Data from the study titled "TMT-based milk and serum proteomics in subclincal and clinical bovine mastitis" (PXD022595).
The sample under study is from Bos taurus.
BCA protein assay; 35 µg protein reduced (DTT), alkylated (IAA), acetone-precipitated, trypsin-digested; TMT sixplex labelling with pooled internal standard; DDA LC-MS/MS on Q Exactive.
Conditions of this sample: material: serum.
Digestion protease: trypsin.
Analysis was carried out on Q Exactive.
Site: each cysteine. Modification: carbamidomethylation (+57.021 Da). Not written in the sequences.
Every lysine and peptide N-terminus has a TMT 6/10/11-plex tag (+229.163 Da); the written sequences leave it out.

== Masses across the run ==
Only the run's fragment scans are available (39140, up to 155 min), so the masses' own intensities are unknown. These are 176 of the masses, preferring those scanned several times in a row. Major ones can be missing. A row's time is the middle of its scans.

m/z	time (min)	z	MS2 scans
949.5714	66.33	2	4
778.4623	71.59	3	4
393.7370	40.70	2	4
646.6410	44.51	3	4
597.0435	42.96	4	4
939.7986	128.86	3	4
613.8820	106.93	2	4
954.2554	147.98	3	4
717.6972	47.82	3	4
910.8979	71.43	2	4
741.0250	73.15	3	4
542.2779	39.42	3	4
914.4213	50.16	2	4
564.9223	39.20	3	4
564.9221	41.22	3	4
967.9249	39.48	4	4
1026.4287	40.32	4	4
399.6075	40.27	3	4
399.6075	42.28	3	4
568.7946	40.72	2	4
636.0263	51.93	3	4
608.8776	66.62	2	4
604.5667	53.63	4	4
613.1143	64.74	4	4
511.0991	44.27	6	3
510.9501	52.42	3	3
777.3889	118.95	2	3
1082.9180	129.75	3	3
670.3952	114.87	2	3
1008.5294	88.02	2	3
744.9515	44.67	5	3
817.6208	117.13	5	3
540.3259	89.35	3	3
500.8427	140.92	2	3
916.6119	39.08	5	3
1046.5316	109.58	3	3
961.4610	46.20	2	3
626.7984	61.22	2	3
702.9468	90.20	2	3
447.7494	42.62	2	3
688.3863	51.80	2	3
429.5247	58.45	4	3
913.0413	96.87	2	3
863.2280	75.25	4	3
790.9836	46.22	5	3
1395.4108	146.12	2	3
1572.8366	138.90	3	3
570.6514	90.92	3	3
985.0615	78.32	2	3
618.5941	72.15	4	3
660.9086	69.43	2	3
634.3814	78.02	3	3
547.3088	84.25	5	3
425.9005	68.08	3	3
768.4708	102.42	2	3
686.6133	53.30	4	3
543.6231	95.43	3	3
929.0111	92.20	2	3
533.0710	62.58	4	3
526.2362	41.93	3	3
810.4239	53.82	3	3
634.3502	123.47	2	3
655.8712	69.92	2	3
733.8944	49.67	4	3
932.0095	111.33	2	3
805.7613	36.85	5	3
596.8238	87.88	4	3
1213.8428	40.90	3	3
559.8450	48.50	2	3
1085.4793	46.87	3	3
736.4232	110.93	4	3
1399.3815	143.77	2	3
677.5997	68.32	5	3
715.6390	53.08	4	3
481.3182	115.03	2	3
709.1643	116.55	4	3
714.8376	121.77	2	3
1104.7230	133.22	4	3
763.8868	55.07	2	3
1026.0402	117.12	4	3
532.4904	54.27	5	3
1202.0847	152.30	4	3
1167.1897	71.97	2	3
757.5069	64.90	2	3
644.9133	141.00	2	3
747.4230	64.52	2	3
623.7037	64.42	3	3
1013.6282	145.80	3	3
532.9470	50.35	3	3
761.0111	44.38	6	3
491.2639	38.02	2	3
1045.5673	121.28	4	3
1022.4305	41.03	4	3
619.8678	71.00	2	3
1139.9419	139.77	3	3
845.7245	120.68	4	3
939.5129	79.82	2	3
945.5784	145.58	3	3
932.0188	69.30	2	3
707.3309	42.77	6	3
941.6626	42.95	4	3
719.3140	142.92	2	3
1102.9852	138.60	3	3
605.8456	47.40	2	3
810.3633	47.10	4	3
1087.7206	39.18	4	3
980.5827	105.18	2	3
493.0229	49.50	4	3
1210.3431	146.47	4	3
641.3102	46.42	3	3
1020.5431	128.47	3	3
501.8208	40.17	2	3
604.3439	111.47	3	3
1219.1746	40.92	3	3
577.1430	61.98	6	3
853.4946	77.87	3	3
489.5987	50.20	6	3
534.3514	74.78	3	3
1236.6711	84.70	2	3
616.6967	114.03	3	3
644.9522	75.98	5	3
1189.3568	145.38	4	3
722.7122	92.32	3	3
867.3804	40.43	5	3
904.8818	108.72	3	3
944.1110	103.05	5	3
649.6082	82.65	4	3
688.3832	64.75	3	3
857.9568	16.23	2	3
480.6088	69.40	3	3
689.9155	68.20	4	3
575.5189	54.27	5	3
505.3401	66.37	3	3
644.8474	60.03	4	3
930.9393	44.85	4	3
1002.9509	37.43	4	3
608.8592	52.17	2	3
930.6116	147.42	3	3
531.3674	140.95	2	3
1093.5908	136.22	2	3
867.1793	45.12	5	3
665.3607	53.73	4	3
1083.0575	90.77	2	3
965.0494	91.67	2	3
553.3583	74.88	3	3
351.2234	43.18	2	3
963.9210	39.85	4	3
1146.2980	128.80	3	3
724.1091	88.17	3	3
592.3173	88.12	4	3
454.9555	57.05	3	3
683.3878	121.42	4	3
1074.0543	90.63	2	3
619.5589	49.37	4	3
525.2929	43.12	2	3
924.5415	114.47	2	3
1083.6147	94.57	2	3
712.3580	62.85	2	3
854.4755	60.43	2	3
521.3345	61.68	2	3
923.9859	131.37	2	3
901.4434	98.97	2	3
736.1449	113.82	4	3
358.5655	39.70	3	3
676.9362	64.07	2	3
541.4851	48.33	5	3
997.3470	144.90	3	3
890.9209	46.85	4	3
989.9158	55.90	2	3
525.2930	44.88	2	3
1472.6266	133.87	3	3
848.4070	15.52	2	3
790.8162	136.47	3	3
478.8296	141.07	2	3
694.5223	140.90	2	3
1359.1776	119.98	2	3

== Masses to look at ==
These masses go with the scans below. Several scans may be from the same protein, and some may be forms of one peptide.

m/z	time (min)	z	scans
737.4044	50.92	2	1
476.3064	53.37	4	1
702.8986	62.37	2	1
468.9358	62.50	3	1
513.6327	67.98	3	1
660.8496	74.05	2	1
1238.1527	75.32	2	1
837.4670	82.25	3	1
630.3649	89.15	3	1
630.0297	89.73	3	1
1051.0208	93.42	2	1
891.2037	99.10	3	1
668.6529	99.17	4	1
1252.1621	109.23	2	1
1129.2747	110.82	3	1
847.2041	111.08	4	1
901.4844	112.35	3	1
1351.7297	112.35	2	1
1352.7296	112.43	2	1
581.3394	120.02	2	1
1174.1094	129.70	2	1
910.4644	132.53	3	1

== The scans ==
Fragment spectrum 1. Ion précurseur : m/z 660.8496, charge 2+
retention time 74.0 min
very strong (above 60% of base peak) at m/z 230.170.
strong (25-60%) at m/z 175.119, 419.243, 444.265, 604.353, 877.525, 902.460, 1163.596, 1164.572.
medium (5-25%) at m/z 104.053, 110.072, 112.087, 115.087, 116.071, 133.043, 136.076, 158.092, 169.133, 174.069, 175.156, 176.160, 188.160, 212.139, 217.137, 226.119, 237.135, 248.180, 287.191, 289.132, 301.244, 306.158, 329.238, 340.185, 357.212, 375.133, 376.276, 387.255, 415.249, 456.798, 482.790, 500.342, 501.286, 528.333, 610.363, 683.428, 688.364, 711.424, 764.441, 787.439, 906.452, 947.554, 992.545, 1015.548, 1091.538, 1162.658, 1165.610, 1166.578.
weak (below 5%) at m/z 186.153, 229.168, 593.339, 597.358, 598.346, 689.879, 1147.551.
Marked peaks:
175.119 → y1 +R
306.158 → y2 +M
419.243 → y3 +L
906.452 → y7
287.191 → b1 +G
415.249 → b2 +Q
528.333 → b3 +L
688.364 → b4 +C
787.439 → b5 +V
902.460 → b6 +D
1015.548 → b7 +L
158.092 → y1-NH3
289.132 → y2-NH3
387.255 → a2
500.342 → a3
375.133 → internal CVD
104.053 → M immonium
112.087 → R-NH3 immonium
133.043 → C(cam) immonium
230.170 → cleaved tag
Best hit: GQLCVDLMR
ID confidence: 0.99
Protein: Complement C1q subcomponent subunit B (C1QB, Q2KIV9)

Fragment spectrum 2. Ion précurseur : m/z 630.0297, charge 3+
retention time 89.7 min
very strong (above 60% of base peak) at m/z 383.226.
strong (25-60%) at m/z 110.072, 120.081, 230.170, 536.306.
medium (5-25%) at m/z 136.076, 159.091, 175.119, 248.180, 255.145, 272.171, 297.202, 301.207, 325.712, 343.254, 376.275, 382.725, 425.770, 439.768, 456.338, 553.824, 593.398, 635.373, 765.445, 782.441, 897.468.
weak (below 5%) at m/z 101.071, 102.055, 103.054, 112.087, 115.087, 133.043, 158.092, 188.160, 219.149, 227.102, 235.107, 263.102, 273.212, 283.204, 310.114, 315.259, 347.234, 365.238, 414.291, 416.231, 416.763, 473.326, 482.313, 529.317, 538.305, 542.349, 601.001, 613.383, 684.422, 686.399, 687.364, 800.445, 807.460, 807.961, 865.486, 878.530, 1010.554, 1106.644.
Marked peaks:
376.275 → y1 +K
536.306 → y2 +C
635.373 → y3 +V
782.441 → y4 +F
897.468 → y5 +D
1010.554 → y6 +I
343.254 → b1 +I
456.338 → b2 +L
593.398 → b3 +H
297.202 → b3++
325.712 → b4++ +G
765.445 → b5 +D
383.226 → b5++
878.530 → b6 +L
439.768 → b6++
1106.644 → b8 +ID
553.824 → b8++
315.259 → a1
235.107 → internal DF-CO
263.102 → internal DF
310.114 → internal HGD
110.072 → H immonium
120.081 → F immonium
133.043 → C(cam) immonium
230.170 → cleaved tag
Best hit: ILHGDLIDFVCK
ID confidence: 0.99
Protein: Coagulation factor XIII B chain (F13B, Q2TBQ1)

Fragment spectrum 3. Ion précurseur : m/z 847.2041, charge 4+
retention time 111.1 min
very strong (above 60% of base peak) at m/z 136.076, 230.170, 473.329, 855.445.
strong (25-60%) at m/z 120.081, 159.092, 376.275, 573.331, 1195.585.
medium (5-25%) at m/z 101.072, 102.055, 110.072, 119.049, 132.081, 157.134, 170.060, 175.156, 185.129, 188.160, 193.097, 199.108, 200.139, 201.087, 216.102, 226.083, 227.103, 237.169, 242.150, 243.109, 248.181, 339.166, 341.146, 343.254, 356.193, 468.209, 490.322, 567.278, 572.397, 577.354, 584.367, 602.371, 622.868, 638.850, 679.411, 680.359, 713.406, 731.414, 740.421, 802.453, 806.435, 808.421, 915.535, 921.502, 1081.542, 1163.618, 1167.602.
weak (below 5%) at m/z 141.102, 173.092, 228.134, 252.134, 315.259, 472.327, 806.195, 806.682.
Marked peaks:
376.275 → y1 +K
473.329 → y2 +P
237.169 → y2++
602.371 → y3 +E
731.414 → y4 +E
802.453 → y5 +A
915.535 → y6 +L
343.254 → b1 +I
490.322 → b2 +F
577.354 → b3 +S
740.421 → b4 +Y
855.445 → b5 +D
1081.542 → b7 +PE
1195.585 → b8 +N
713.406 → y4-H2O
315.259 → a1
157.134 → internal LA-CO
173.092 → internal AE-CO
185.129 → internal LA
199.108 → internal PE-CO
200.139 → internal NI-CO
201.087 → internal AE
227.103 → internal PE
228.134 → internal NI
242.150 → internal LQ
243.109 → internal QN
252.134 → internal PPG
339.166 → internal PPGS
341.146 → internal PEN
356.193 → internal IQN
468.209 → internal PPGSE
567.278 → internal PPGSEV
101.072 → Q immonium
102.055 → E immonium
120.081 → F immonium
136.076 → Y immonium
230.170 → cleaved tag
Best hit: IFSYDPENPPGSEVLQIQNILAEEPK
ID confidence: 0.99
Protein: Paraoxonase (PON1, Q2KIW1)

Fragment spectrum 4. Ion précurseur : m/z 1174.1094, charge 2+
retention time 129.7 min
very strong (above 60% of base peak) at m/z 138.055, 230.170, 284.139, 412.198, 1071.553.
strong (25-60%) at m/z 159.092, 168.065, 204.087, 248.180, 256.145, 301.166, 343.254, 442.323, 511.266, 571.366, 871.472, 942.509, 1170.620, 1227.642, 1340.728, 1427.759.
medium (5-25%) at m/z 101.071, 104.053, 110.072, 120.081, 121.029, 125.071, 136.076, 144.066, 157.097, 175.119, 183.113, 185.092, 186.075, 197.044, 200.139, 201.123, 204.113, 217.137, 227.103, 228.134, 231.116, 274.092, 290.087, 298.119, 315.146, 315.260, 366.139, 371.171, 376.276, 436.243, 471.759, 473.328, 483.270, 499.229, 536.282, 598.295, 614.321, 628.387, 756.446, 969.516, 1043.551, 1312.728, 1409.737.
Marked peaks:
343.254 → b1 +I
442.323 → b2 +V
571.366 → b3 +E
628.387 → b4 +G
756.446 → b5 +Q
871.472 → b6 +D
942.509 → b7 +A
1071.553 → b8 +E
1170.620 → b9 +V
1227.642 → b10 +G
1340.728 → b11 +L
1427.759 → b12 +S
1409.737 → b12-H2O
315.260 → a1
1043.551 → a8
1312.728 → a11
371.171 → internal SPW
412.198 → internal PWQ
499.229 → internal SPWQ
511.266 → internal PWQV
101.071 → Q immonium
104.053 → M immonium
120.081 → F immonium
159.092 → W immonium
230.170 → cleaved tag
Best hit: IVEGQDAEVGLSPWQVMLF
ID confidence: 0.99
Protein: Prothrombin (F2, P00735)

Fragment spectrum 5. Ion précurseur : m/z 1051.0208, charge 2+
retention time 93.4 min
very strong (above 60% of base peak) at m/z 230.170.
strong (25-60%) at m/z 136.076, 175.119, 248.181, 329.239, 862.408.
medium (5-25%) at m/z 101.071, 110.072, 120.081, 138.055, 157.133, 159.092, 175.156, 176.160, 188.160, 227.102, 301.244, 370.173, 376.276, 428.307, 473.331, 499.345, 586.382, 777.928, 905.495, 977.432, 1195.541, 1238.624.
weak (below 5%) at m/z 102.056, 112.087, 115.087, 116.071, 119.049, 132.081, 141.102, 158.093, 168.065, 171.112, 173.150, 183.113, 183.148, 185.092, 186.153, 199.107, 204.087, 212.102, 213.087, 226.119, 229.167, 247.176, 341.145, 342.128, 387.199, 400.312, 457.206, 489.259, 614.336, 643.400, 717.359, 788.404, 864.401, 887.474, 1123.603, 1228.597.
Marked peaks:
175.119 → y1 +R
387.199 → y3 +PD
862.408 → y8
977.432 → y9 +N[+0.9840]
1195.541 → y11 +FA
329.239 → b1 +V
428.307 → b2 +V
499.345 → b3 +A
586.382 → b4 +S
643.400 → b5 +G
905.495 → b7 +FD
1123.603 → b9 +FA
1238.624 → b10 +N[+0.9840]
158.093 → y1-NH3
370.173 → y3-NH3
457.206 → y4-NH3
301.244 → a1
400.312 → a2
112.087 → R-NH3 immonium
120.081 → F immonium
230.170 → cleaved tag
Best hit: VVASGFDFAN[+0.9840]GISMSPDR picked at isotope +1
ID confidence: 0.90
Protein: Paraoxonase (PON1, Q2KIW1)

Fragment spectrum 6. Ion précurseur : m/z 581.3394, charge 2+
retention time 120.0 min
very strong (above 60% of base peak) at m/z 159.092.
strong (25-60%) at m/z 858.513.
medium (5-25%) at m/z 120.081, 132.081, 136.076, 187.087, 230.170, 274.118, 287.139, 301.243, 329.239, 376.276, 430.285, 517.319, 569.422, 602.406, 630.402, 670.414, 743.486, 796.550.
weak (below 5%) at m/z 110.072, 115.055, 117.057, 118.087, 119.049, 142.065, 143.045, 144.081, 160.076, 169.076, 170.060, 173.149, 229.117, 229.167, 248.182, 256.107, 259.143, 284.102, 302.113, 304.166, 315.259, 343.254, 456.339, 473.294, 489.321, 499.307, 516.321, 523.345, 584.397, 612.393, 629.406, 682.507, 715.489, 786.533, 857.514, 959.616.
Marked peaks:
118.087 → y1 +V
304.166 → y2 +W
329.239 → b1 +V
430.285 → b2 +T
517.319 → b3 +S
630.402 → b4 +I
743.486 → b5 +L
858.513 → b6 +D
499.307 → b3-H2O
612.393 → b4-H2O
301.243 → a1
489.321 → a3
602.406 → a4
715.489 → a5
229.117 → internal LD
274.118 → internal DW-CO
302.113 → internal DW
159.092 → W immonium
230.170 → cleaved tag
Best hit: VTSILDWV
ID confidence: 0.99
Protein: Haptoglobin (HP, Q2TBU0)

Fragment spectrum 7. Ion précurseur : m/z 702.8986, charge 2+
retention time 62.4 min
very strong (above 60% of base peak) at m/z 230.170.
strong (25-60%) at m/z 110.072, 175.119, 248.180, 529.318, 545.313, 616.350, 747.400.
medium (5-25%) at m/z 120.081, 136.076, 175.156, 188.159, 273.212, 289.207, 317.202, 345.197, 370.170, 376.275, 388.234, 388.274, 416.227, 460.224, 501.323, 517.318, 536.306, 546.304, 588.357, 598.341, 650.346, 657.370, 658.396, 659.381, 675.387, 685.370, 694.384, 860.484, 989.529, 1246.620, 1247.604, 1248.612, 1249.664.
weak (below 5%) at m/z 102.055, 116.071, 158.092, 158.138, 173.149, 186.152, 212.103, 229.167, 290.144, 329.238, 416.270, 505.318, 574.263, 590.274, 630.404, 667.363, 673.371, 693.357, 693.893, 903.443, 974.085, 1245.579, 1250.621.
Marked peaks:
376.275 → y1 +K
536.306 → y2 +C
650.346 → y3 +N
747.400 → y4 +P
860.484 → y5 +L
989.529 → y6 +E
317.202 → b1 +S
416.270 → b2 +V
545.313 → b3 +E
658.396 → b4 +L
289.207 → a1
388.274 → a2
517.318 → a3
630.404 → a4
693.893 → prec-H2O++
694.384 → prec-NH3++
102.055 → E immonium
230.170 → cleaved tag
Best hit: SVELPNCK
ID confidence: 0.99
Protein: Paraoxonase (PON1, Q2KIW1)

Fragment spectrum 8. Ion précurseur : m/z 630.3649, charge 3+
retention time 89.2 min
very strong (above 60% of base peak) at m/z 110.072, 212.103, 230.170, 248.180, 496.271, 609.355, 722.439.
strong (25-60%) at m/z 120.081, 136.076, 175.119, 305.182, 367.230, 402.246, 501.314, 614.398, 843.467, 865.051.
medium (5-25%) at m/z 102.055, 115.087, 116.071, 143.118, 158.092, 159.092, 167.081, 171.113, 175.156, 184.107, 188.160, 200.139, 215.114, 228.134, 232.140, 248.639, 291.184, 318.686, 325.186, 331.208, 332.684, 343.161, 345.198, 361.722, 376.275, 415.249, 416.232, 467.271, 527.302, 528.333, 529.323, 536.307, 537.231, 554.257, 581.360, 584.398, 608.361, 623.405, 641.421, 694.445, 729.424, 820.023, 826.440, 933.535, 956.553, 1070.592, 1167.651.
Marked peaks:
175.119 → y1 +R
232.140 → y2 +G
331.208 → y3 +V
402.246 → y4 +A
501.314 → y5 +V
614.398 → y6 +L
729.424 → y7 +D
843.467 → y8 +N
956.553 → y9 +L
1070.592 → y10 +N
1167.651 → y11 +P
367.230 → b1 +H
496.271 → b2 +E
248.639 → b2++
609.355 → b3 +L
305.182 → b3++
722.439 → b4 +L
361.722 → b4++
933.535 → b6 +PN
467.271 → b6++
158.092 → y1-NH3
215.114 → y2-NH3
826.440 → y8-NH3
581.360 → a3
694.445 → a4
143.118 → internal VA-CO
171.113 → internal VA
184.107 → internal PN-CO
200.139 → internal NL-CO
212.103 → internal PN
228.134 → internal NL
325.186 → internal LPN
343.161 → internal LND
554.257 → internal PNLND
102.055 → E immonium
110.072 → H immonium
230.170 → cleaved tag
Best hit: HELLPNLNDLVAVGR
ID confidence: 0.99
Protein: Paraoxonase (PON1, Q2KIW1)

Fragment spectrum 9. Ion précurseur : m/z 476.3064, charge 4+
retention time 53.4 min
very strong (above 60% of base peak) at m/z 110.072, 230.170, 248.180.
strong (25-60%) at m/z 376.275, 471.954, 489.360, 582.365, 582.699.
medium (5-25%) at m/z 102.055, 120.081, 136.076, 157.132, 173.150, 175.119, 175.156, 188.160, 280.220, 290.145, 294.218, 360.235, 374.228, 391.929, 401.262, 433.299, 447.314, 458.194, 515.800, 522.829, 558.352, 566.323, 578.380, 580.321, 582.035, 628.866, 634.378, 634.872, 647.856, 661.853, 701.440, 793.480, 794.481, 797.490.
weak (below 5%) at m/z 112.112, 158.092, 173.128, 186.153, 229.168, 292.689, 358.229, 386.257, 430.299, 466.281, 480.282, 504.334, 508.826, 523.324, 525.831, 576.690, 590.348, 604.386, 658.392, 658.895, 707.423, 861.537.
Marked peaks:
376.275 → y1 +K
489.360 → y2 +L
604.386 → y3 +D
701.440 → y4 +P
578.380 → y6++ +PK
658.392 → y7++ +C
294.218 → b1++ +K
401.262 → b4+++ +CPK
707.423 → b6++ +PD
471.954 → b6+++
230.170 → cleaved tag
658.895 → y7++ isotope
Best hit: KCPKPDLK
ID confidence: 0.99
Protein: Coagulation factor XIII B chain (F13B, Q2TBQ1)

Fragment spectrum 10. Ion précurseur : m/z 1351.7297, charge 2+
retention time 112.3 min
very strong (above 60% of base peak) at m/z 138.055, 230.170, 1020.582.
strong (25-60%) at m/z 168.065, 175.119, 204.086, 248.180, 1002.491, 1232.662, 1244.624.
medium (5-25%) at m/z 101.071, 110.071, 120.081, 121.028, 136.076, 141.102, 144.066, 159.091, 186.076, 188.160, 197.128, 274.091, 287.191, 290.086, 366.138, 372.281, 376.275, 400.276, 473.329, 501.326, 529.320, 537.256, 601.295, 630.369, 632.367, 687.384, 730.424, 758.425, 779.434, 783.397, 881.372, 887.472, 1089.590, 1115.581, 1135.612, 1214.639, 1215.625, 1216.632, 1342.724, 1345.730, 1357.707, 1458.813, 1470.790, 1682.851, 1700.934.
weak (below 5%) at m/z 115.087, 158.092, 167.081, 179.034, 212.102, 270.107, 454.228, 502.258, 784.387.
Marked peaks:
175.119 → y1 +R
632.367 → y6
779.434 → y7 +F
1020.582 → y10 +GLA
1135.612 → y11 +N[+0.9840]
1232.662 → y12 +P
1345.730 → y13 +L
1458.813 → y14 +I
1700.934 → y16 +LE
287.191 → b1 +G
400.276 → b2 +I
529.320 → b3 +E
630.369 → b4 +T
687.384 → b5 +G
758.425 → b6 +A
887.472 → b7 +E
1002.491 → b8 +D
1115.581 → b9 +L
1244.624 → b10 +E
1357.707 → b11 +I
1470.790 → b12 +L
1682.851 → b14 +PN[+0.9840]
158.092 → y1-NH3
502.258 → y5-NH3
1214.639 → y12-H2O
1215.625 → y12-NH3
372.281 → a2
501.326 → a3
730.424 → a6
1216.632 → a10
1342.724 → prec-H2O++
270.107 → internal PN[+0.9840]G
454.228 → internal PN[+0.9840]GLA
601.295 → internal PN[+0.9840]GLAF
120.081 → F immonium
230.170 → cleaved tag
Best hit: GIETGAEDLEILPN[+0.9840]GLAFISSGLR
ID confidence: 0.99
Protein: Paraoxonase (PON1, Q2KIW1)

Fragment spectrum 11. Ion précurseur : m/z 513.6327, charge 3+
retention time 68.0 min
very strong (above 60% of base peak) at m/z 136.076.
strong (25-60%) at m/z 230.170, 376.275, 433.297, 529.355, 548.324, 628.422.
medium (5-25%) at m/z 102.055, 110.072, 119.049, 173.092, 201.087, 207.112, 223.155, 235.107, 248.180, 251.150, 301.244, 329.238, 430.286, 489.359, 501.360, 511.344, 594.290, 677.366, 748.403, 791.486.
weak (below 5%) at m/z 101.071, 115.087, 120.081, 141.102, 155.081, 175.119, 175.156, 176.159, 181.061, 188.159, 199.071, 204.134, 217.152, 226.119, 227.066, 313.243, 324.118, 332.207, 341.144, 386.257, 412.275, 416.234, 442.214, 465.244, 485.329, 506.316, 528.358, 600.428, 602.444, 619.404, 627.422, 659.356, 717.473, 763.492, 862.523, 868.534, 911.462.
Marked peaks:
376.275 → y1 +K
433.297 → y2 +G
217.152 → y2++
548.324 → y3 +D
677.366 → y4 +E
748.403 → y5 +A
911.462 → y6 +Y
329.238 → b1 +V
430.286 → b2 +T
529.355 → b3 +V
628.422 → b4 +V
791.486 → b5 +Y
862.523 → b6 +A
659.356 → y4-H2O
412.275 → b2-H2O
511.344 → b3-H2O
301.244 → a1
501.360 → a3
600.428 → a4
763.492 → a5
173.092 → internal AE-CO
201.087 → internal AE
207.112 → internal YA-CO
235.107 → internal YA
102.055 → E immonium
136.076 → Y immonium
230.170 → cleaved tag
Best hit: VTVVYAEDGK
ID confidence: 0.99
Protein: Paraoxonase (PON1, Q2KIW1)

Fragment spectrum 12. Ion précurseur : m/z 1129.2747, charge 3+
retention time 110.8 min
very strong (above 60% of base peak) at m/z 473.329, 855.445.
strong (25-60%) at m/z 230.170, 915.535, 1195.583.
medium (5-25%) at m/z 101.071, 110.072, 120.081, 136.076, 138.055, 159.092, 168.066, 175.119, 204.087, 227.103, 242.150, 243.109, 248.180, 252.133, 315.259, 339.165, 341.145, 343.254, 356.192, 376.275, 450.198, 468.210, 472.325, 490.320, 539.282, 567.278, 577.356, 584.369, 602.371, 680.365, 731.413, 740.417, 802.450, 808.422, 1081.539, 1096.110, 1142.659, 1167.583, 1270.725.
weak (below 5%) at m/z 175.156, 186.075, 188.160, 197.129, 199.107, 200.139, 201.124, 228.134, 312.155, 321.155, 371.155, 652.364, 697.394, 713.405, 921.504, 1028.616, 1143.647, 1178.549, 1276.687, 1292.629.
The same neutral mass as scan 3, in a different charge state and at about the same time. Shared peaks include scan 3's b7, b8, y1, y2, y3, y4, y5 and y6.
Marked peaks:
376.275 → y1 +K
473.329 → y2 +P
602.371 → y3 +E
731.413 → y4 +E
802.450 → y5 +A
915.535 → y6 +L
1028.616 → y7 +I
1142.659 → y8 +N
1270.725 → y9 +Q
1096.110 → y18++
343.254 → b1 +I
490.320 → b2 +F
577.356 → b3 +S
740.417 → b4 +Y
855.445 → b5 +D
1081.539 → b7 +PE
1195.583 → b8 +N
1292.629 → b9 +P
713.405 → y4-H2O
1178.549 → b8-NH3
315.259 → a1
1167.583 → a8
199.107 → internal PE-CO
200.139 → internal NI-CO
227.103 → internal PE
228.134 → internal NI
242.150 → internal LQ
243.109 → internal QN
252.133 → internal PPG
339.165 → internal PPGS
341.145 → internal PEN
356.192 → internal IQN
371.155 → internal PGSE
468.210 → internal PPGSE
567.278 → internal PPGSEV
101.071 → Q immonium
120.081 → F immonium
136.076 → Y immonium
230.170 → cleaved tag
Best hit: IFSYDPENPPGSEVLQIQNILAEEPK
ID confidence: 0.99
Protein: Paraoxonase (PON1, Q2KIW1)

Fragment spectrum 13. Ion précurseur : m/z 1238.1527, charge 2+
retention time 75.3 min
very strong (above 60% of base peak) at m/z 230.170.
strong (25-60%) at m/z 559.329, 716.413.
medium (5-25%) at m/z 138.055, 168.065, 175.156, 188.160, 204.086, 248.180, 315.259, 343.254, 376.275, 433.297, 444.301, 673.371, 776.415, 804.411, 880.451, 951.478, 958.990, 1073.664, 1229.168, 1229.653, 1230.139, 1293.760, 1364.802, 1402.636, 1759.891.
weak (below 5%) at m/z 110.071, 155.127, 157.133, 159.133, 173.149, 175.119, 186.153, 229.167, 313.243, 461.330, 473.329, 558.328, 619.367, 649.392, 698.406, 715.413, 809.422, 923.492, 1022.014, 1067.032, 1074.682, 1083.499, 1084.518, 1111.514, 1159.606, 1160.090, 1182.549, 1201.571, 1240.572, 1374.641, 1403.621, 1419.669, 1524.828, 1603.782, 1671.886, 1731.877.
Marked peaks:
376.275 → y1 +K
433.297 → y2 +G
619.367 → y4 +GE
716.413 → y5 +P
1073.664 → y6 +K
1293.760 → y8 +GY
1364.802 → y9 +A
1524.828 → y10 +C
1671.886 → y11 +F
958.990 → y13++ +NM
1067.032 → y15++ +TD
343.254 → b1 +I
444.301 → b2 +T
559.329 → b3 +D
673.371 → b4 +N
804.411 → b5 +M
951.478 → b6 +F
1111.514 → b7 +C
1182.549 → b8 +A
1402.636 → b10 +GY
1759.891 → b11 +K
880.451 → b11++
1022.014 → b14++ +PGE
698.406 → y5-H2O
315.259 → a1
776.415 → a5
923.492 → a6
1374.641 → a10
1229.653 → prec-NH3++
230.170 → cleaved tag
Best hit: ITDNMFCAGYKPGEGK
ID confidence: 0.99
Protein: Prothrombin (F2, P00735)

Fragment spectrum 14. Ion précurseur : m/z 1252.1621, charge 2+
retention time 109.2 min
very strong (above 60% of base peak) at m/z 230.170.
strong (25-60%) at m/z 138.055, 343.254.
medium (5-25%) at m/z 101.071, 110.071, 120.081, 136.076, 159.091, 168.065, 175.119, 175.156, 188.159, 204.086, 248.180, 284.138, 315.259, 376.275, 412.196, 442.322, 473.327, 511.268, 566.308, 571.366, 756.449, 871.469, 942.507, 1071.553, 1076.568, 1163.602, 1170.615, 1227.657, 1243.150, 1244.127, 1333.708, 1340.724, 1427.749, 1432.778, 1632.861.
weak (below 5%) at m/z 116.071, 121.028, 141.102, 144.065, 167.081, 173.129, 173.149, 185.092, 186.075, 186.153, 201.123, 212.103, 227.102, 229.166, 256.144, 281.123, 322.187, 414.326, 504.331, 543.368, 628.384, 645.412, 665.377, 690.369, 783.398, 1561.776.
Relative to scan 4, the neutral mass is about 156.11 Da heavier. The peaks in common include scan 4's b4, b5, b6, b7, b8, b9, b11 and b12.
Marked peaks:
175.119 → y1 +R
322.187 → y2 +F
566.308 → y4 +ML
665.377 → y5 +V
1076.568 → y8 +PWQ
1163.602 → y9 +S
1333.708 → y11 +GL
1432.778 → y12 +V
1632.861 → y14 +AE
343.254 → b1 +I
442.322 → b2 +V
571.366 → b3 +E
628.384 → b4 +G
756.449 → b5 +Q
871.469 → b6 +D
942.507 → b7 +A
1071.553 → b8 +E
1170.615 → b9 +V
1340.724 → b11 +GL
1427.749 → b12 +S
315.259 → a1
414.326 → a2
543.368 → a3
1243.150 → prec-H2O++
167.081 → internal SP-H2O
173.129 → internal LS-CO
185.092 → internal SP
201.123 → internal LS
256.144 → internal PW-CO
284.138 → internal PW
412.196 → internal PWQ
511.268 → internal PWQV
101.071 → Q immonium
120.081 → F immonium
159.091 → W immonium
230.170 → cleaved tag
Best hit: IVEGQDAEVGLSPWQVMLFR
ID confidence: 0.99
Protein: Prothrombin (F2, P00735)

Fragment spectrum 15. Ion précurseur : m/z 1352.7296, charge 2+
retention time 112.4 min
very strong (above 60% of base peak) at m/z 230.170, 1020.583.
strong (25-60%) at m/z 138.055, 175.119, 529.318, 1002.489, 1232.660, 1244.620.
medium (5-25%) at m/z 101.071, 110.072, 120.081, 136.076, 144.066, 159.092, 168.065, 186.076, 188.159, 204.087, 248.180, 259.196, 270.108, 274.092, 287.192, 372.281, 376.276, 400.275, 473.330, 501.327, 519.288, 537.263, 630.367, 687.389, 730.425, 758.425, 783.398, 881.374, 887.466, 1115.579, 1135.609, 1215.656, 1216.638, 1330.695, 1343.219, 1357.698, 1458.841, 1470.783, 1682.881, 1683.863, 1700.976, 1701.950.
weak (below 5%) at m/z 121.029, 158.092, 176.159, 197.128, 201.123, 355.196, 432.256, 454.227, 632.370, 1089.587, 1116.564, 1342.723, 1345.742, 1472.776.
Marked peaks:
175.119 → y1 +R
432.256 → y4 +SGL
519.288 → y5 +S
632.370 → y6 +I
1020.583 → y10
1135.609 → y11 +N[+0.9840]
1232.660 → y12 +P
1345.742 → y13 +L
1458.841 → y14 +I
287.192 → b1 +G
400.275 → b2 +I
529.318 → b3 +E
630.367 → b4 +T
687.389 → b5 +G
758.425 → b6 +A
887.466 → b7 +E
1002.489 → b8 +D
1115.579 → b9 +L
1244.620 → b10 +E
1357.698 → b11 +I
1470.783 → b12 +L
1682.881 → b14 +PN[+0.9840]
158.092 → y1-NH3
259.196 → a1
372.281 → a2
501.327 → a3
730.425 → a6
1342.723 → prec-H2O++
1343.219 → prec-NH3++
201.123 → internal IS
270.108 → internal PN[+0.9840]G
454.227 → internal PN[+0.9840]GLA
120.081 → F immonium
230.170 → cleaved tag
Best hit: GIETGAEDLEILPN[+0.9840]GLAFISSGLR picked at isotope +2
ID confidence: 0.90
Protein: Paraoxonase (PON1, Q2KIW1)

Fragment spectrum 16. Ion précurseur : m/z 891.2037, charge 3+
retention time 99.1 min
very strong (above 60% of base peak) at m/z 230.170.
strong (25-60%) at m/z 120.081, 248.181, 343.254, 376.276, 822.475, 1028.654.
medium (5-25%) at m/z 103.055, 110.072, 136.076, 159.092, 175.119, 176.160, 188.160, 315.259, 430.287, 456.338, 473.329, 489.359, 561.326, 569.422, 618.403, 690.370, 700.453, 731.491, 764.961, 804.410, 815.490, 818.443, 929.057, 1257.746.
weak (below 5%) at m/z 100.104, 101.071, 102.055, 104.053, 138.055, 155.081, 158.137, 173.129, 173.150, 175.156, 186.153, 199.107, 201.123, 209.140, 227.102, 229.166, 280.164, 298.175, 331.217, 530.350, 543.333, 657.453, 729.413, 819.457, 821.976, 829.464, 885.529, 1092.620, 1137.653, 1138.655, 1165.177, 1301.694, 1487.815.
Marked peaks:
376.276 → y1 +K
489.359 → y2 +L
618.403 → y3 +E
731.491 → y4 +L
1028.654 → y7 +PTV
929.057 → y12++
1165.177 → y16++
343.254 → b1 +I
456.338 → b2 +L
569.422 → b3 +L
815.490 → b5 +MD
764.961 → b9++
822.475 → b10++ +D
315.259 → a1
885.529 → prec-NH3+++
280.164 → internal PTV-H2O
298.175 → internal PTV
102.055 → E immonium
104.053 → M immonium
230.170 → cleaved tag
Best hit: ILLMDLNKEDPTVLELK
ID confidence: 0.99
Protein: Paraoxonase (PON1, Q2KIW1)

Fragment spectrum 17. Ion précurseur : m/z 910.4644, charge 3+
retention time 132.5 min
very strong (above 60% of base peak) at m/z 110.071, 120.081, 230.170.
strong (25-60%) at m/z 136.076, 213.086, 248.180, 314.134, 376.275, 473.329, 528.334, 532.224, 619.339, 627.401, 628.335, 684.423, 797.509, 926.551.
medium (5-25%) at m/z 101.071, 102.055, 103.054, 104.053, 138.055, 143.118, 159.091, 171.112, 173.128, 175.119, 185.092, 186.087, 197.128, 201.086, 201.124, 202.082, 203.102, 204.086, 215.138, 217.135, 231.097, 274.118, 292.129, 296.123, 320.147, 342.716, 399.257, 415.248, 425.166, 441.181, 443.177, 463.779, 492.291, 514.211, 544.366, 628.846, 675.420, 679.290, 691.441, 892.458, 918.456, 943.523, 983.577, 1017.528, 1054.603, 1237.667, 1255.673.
Marked peaks:
320.147 → y3 +TEA
532.224 → y5 +PD
679.290 → y6 +F
415.248 → b2 +NA
528.334 → b3 +L
627.401 → b4 +V
684.423 → b5 +G
797.509 → b6 +I
926.551 → b7 +E
983.577 → b8 +G
1054.603 → b9 +A
1255.673 → b11 +NS
201.086 → y2-H2O
514.211 → y5-H2O
1237.667 → b11-H2O
274.118 → internal FSG-H2O
292.129 → internal FSG
296.123 → internal PDT-H2O
314.134 → internal PDT
443.177 → internal PDTE
102.055 → E immonium
104.053 → M immonium
120.081 → F immonium
230.170 → cleaved tag
Best hit: NALVGIEGANSIFSGFMLFPDTEA
ID confidence: 0.99
Protein: Complement C1q subcomponent subunit B (C1QB, Q2KIV9)

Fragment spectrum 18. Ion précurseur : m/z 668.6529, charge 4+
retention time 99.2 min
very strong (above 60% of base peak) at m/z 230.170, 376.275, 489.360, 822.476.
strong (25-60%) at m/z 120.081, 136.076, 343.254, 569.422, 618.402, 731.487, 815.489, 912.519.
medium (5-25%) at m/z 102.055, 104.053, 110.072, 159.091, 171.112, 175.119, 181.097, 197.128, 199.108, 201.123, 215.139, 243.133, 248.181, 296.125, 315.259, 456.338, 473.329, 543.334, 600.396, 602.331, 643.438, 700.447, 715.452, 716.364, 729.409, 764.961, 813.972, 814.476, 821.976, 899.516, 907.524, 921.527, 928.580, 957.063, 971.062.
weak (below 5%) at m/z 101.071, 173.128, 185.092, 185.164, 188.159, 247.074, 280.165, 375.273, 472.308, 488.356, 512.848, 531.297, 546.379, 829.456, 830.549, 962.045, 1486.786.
The same neutral mass as scan 16, in a different charge state and at about the same time. Recurring here: scan 16's b3, b5, b9++, b10++, y1, y2, y3 and y4.
Marked peaks:
376.275 → y1 +K
489.360 → y2 +L
618.402 → y3 +E
731.487 → y4 +L
830.549 → y5 +V
343.254 → b1 +I
456.338 → b2 +L
569.422 → b3 +L
815.489 → b5 +MD
928.580 → b6 +L
700.447 → b8++ +NK
764.961 → b9++ +E
822.476 → b10++ +D
921.527 → b12++ +PT
971.062 → b13++ +V
600.396 → y3-H2O
912.519 → b12-H2O++
962.045 → b13-H2O++
315.259 → a1
171.112 → internal PT-CO
173.128 → internal TV-CO
181.097 → internal PT-H2O
199.108 → internal PT
201.123 → internal TV
215.139 → internal LE-CO
243.133 → internal LE
247.074 → internal MD
472.308 → internal NK
602.331 → internal KED
102.055 → E immonium
104.053 → M immonium
230.170 → cleaved tag
Best hit: ILLMDLNKEDPTVLELK
ID confidence: 0.99
Protein: Paraoxonase (PON1, Q2KIW1)

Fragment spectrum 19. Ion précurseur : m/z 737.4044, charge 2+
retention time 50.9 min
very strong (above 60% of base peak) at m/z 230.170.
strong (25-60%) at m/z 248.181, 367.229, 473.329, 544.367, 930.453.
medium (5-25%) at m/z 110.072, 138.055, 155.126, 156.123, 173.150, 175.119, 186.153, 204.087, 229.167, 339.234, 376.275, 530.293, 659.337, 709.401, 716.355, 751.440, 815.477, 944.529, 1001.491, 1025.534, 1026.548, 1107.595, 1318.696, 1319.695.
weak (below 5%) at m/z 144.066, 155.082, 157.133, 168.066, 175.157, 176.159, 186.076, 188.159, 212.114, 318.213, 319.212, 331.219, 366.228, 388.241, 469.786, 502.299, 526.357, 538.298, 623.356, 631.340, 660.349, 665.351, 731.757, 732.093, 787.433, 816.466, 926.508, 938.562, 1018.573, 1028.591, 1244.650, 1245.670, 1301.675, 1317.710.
Marked peaks:
376.275 → y1 +K
473.329 → y2 +P
544.367 → y3 +A
815.477 → y6 +GVD
944.529 → y7 +E
1107.595 → y8 +Y
367.229 → b1 +H
530.293 → b2 +Y
659.337 → b3 +E
716.355 → b4 +G
930.453 → b6 +VD
1001.491 → b7 +A
526.357 → y3-H2O
926.508 → y7-H2O
339.234 → a1
502.299 → a2
631.340 → a3
110.072 → H immonium
230.170 → cleaved tag
Best hit: HYEGVDAPK
ID confidence: 0.90
Protein: Haptoglobin (HP, Q2TBU0)

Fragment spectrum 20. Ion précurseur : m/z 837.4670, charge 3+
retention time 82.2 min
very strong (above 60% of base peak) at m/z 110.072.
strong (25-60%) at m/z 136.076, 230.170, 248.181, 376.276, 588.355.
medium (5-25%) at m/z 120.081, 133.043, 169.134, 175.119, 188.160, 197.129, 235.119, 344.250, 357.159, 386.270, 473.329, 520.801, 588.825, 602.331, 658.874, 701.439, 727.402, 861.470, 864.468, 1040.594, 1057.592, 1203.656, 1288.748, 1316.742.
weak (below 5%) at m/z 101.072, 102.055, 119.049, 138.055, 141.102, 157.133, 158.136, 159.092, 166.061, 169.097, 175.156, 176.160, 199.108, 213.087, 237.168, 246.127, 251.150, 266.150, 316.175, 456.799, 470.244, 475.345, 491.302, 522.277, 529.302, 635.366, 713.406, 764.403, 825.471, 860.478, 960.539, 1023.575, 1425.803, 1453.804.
Marked peaks:
376.276 → y1 +K
491.302 → y2 +D
588.355 → y3 +P
701.439 → y4 +L
861.470 → y5 +C
960.539 → y6 +V
1057.592 → y7 +P
529.302 → y7++
386.270 → b1 +R
1040.594 → b7
520.801 → b7++
1203.656 → b8 +Y
602.331 → b8++
1316.742 → b9 +I
658.874 → b9++
1453.804 → b10 +H
727.402 → b10++
825.471 → b12++ +PV
588.825 → y8-H2O++
1023.575 → b7-NH3
1288.748 → a9
1425.803 → a10
169.134 → internal PV-CO
197.129 → internal PV
213.087 → internal PD
235.119 → internal HP
251.150 → internal IH
357.159 → internal PVC
470.244 → internal PVCL
102.055 → E immonium
110.072 → H immonium
133.043 → C(cam) immonium
136.076 → Y immonium
230.170 → cleaved tag
Best hit: RPIELSDYIHPVCLPDK
ID confidence: 0.99
Protein: Prothrombin (F2, P00735)

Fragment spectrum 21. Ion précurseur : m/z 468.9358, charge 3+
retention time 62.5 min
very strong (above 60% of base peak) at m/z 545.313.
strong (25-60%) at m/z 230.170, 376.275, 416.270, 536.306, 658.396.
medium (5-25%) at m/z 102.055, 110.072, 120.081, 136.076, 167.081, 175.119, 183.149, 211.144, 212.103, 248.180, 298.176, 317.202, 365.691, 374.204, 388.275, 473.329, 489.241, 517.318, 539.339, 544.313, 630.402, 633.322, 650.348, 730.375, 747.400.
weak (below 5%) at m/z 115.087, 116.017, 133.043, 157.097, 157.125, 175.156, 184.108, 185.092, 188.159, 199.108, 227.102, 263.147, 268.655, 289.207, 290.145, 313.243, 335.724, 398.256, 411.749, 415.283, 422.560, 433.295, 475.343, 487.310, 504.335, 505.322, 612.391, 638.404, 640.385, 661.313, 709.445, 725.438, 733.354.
Same neutral mass as scan 7, at another charge and at about the same time. The peaks in common include scan 7's b1, b2, b3, b4, y1, y2, y3 and y4.
Marked peaks:
376.275 → y1 +K
536.306 → y2 +C
268.655 → y2++
650.348 → y3 +N
747.400 → y4 +P
374.204 → y4++
317.202 → b1 +S
416.270 → b2 +V
545.313 → b3 +E
658.396 → b4 +L
633.322 → y3-NH3
730.375 → y4-NH3
365.691 → y4-NH3++
398.256 → b2-H2O
640.385 → b4-H2O
289.207 → a1
388.275 → a2
517.318 → a3
630.402 → a4
183.149 → internal LP-CO
184.108 → internal PN-CO
211.144 → internal LP
212.103 → internal PN
102.055 → E immonium
133.043 → C(cam) immonium
230.170 → cleaved tag
Best hit: SVELPNCK
ID confidence: 0.99
Protein: Paraoxonase (PON1, Q2KIW1)

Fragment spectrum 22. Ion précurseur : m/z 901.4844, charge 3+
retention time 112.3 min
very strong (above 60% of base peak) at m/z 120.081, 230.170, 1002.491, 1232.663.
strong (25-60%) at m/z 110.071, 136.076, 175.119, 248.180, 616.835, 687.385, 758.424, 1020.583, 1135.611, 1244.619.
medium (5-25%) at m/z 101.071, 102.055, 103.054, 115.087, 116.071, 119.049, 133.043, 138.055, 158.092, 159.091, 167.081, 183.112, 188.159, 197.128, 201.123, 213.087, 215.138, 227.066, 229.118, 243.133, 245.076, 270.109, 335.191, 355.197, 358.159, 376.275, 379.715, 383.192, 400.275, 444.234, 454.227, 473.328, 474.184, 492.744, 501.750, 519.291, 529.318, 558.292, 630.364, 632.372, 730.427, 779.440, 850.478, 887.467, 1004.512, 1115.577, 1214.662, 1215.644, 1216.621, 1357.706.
The same neutral mass as scan 10, in a different charge state and at about the same time. The peaks in common include scan 10's b10, b11, y1, y6, y7, y10, y11 and y12.
Marked peaks:
175.119 → y1 +R
519.291 → y5
632.372 → y6 +I
779.440 → y7 +F
850.478 → y8 +A
1020.583 → y10 +GL
1135.611 → y11 +N[+0.9840]
1232.663 → y12 +P
616.835 → y12++
400.275 → b2 +GI
529.318 → b3 +E
630.364 → b4 +T
687.385 → b5 +G
758.424 → b6 +A
887.467 → b7 +E
1002.491 → b8 +D
1115.577 → b9 +L
1244.619 → b10 +E
1357.706 → b11 +I
158.092 → y1-NH3
1214.662 → y12-H2O
1215.644 → y12-NH3
730.427 → a6
1216.621 → a10
183.112 → internal IS-H2O
201.123 → internal IS
213.087 → internal PN[+0.9840]
215.138 → internal IE-CO
227.066 → internal ED-H2O
229.118 → internal DL
243.133 → internal IE
245.076 → internal ED
270.109 → internal PN[+0.9840]G
358.159 → internal EDL
383.192 → internal LPN[+0.9840]G
454.227 → internal PN[+0.9840]GLA
102.055 → E immonium
120.081 → F immonium
230.170 → cleaved tag
Best hit: GIETGAEDLEILPN[+0.9840]GLAFISSGLR
ID confidence: 0.90
Protein: Paraoxonase (PON1, Q2KIW1)

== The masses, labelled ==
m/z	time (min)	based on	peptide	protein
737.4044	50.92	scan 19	HYEGVDAPK	HP
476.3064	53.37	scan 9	KCPKPDLK	F13B
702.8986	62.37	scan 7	SVELPNCK	PON1
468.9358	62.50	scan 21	SVELPNCK	PON1
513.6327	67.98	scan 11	VTVVYAEDGK	PON1
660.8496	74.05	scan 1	GQLCVDLMR	C1QB
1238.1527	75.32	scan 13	ITDNMFCAGYKPGEGK	F2
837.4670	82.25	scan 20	RPIELSDYIHPVCLPDK	F2
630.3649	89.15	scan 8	HELLPNLNDLVAVGR	PON1
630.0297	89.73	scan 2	ILHGDLIDFVCK	F13B
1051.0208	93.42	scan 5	VVASGFDFAN[+0.9840]GISMSPDR picked at isotope +1	PON1
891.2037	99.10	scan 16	ILLMDLNKEDPTVLELK	PON1
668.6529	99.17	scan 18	ILLMDLNKEDPTVLELK	PON1
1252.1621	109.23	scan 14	IVEGQDAEVGLSPWQVMLFR	F2
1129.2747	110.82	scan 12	IFSYDPENPPGSEVLQIQNILAEEPK	PON1
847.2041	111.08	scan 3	IFSYDPENPPGSEVLQIQNILAEEPK	PON1
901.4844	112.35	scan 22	GIETGAEDLEILPN[+0.9840]GLAFISSGLR	PON1
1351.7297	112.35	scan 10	GIETGAEDLEILPN[+0.9840]GLAFISSGLR	PON1
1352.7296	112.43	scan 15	GIETGAEDLEILPN[+0.9840]GLAFISSGLR picked at isotope +2	PON1
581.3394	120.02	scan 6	VTSILDWV	HP
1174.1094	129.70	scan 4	IVEGQDAEVGLSPWQVMLF	F2
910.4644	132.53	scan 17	NALVGIEGANSIFSGFMLFPDTEA	C1QB

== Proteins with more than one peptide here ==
- Scans 1 and 17: 2 peptides of Complement C1q subcomponent subunit B (C1QB, Q2KIV9). These scans cover residues 172-180 and 224-247 of its 247 residues.
- Scans 2 and 9: 2 peptides of Coagulation factor XIII B chain (F13B, Q2TBQ1). These scans cover residues 90-97 and 476-487 of its 661 residues.
- Scans 3, 5, 7, 8, 10, 11, 12, 15, 16, 18, 21 and 22: 7 peptides of Paraoxonase (PON1, Q2KIW1). These scans cover residues 36-43, 47-70, 85-101, 161-175, 215-232 and 291-326 of its 355 residues.
- Scans 4, 13, 14 and 20: 4 peptides of Prothrombin (F2, P00735). These scans cover residues 367-386, 473-489 and 547-562 of its 625 residues.
- Scans 6 and 19: 2 peptides of Haptoglobin (HP, Q2TBU0). These scans cover residues 307-315 and 387-394 of its 401 residues.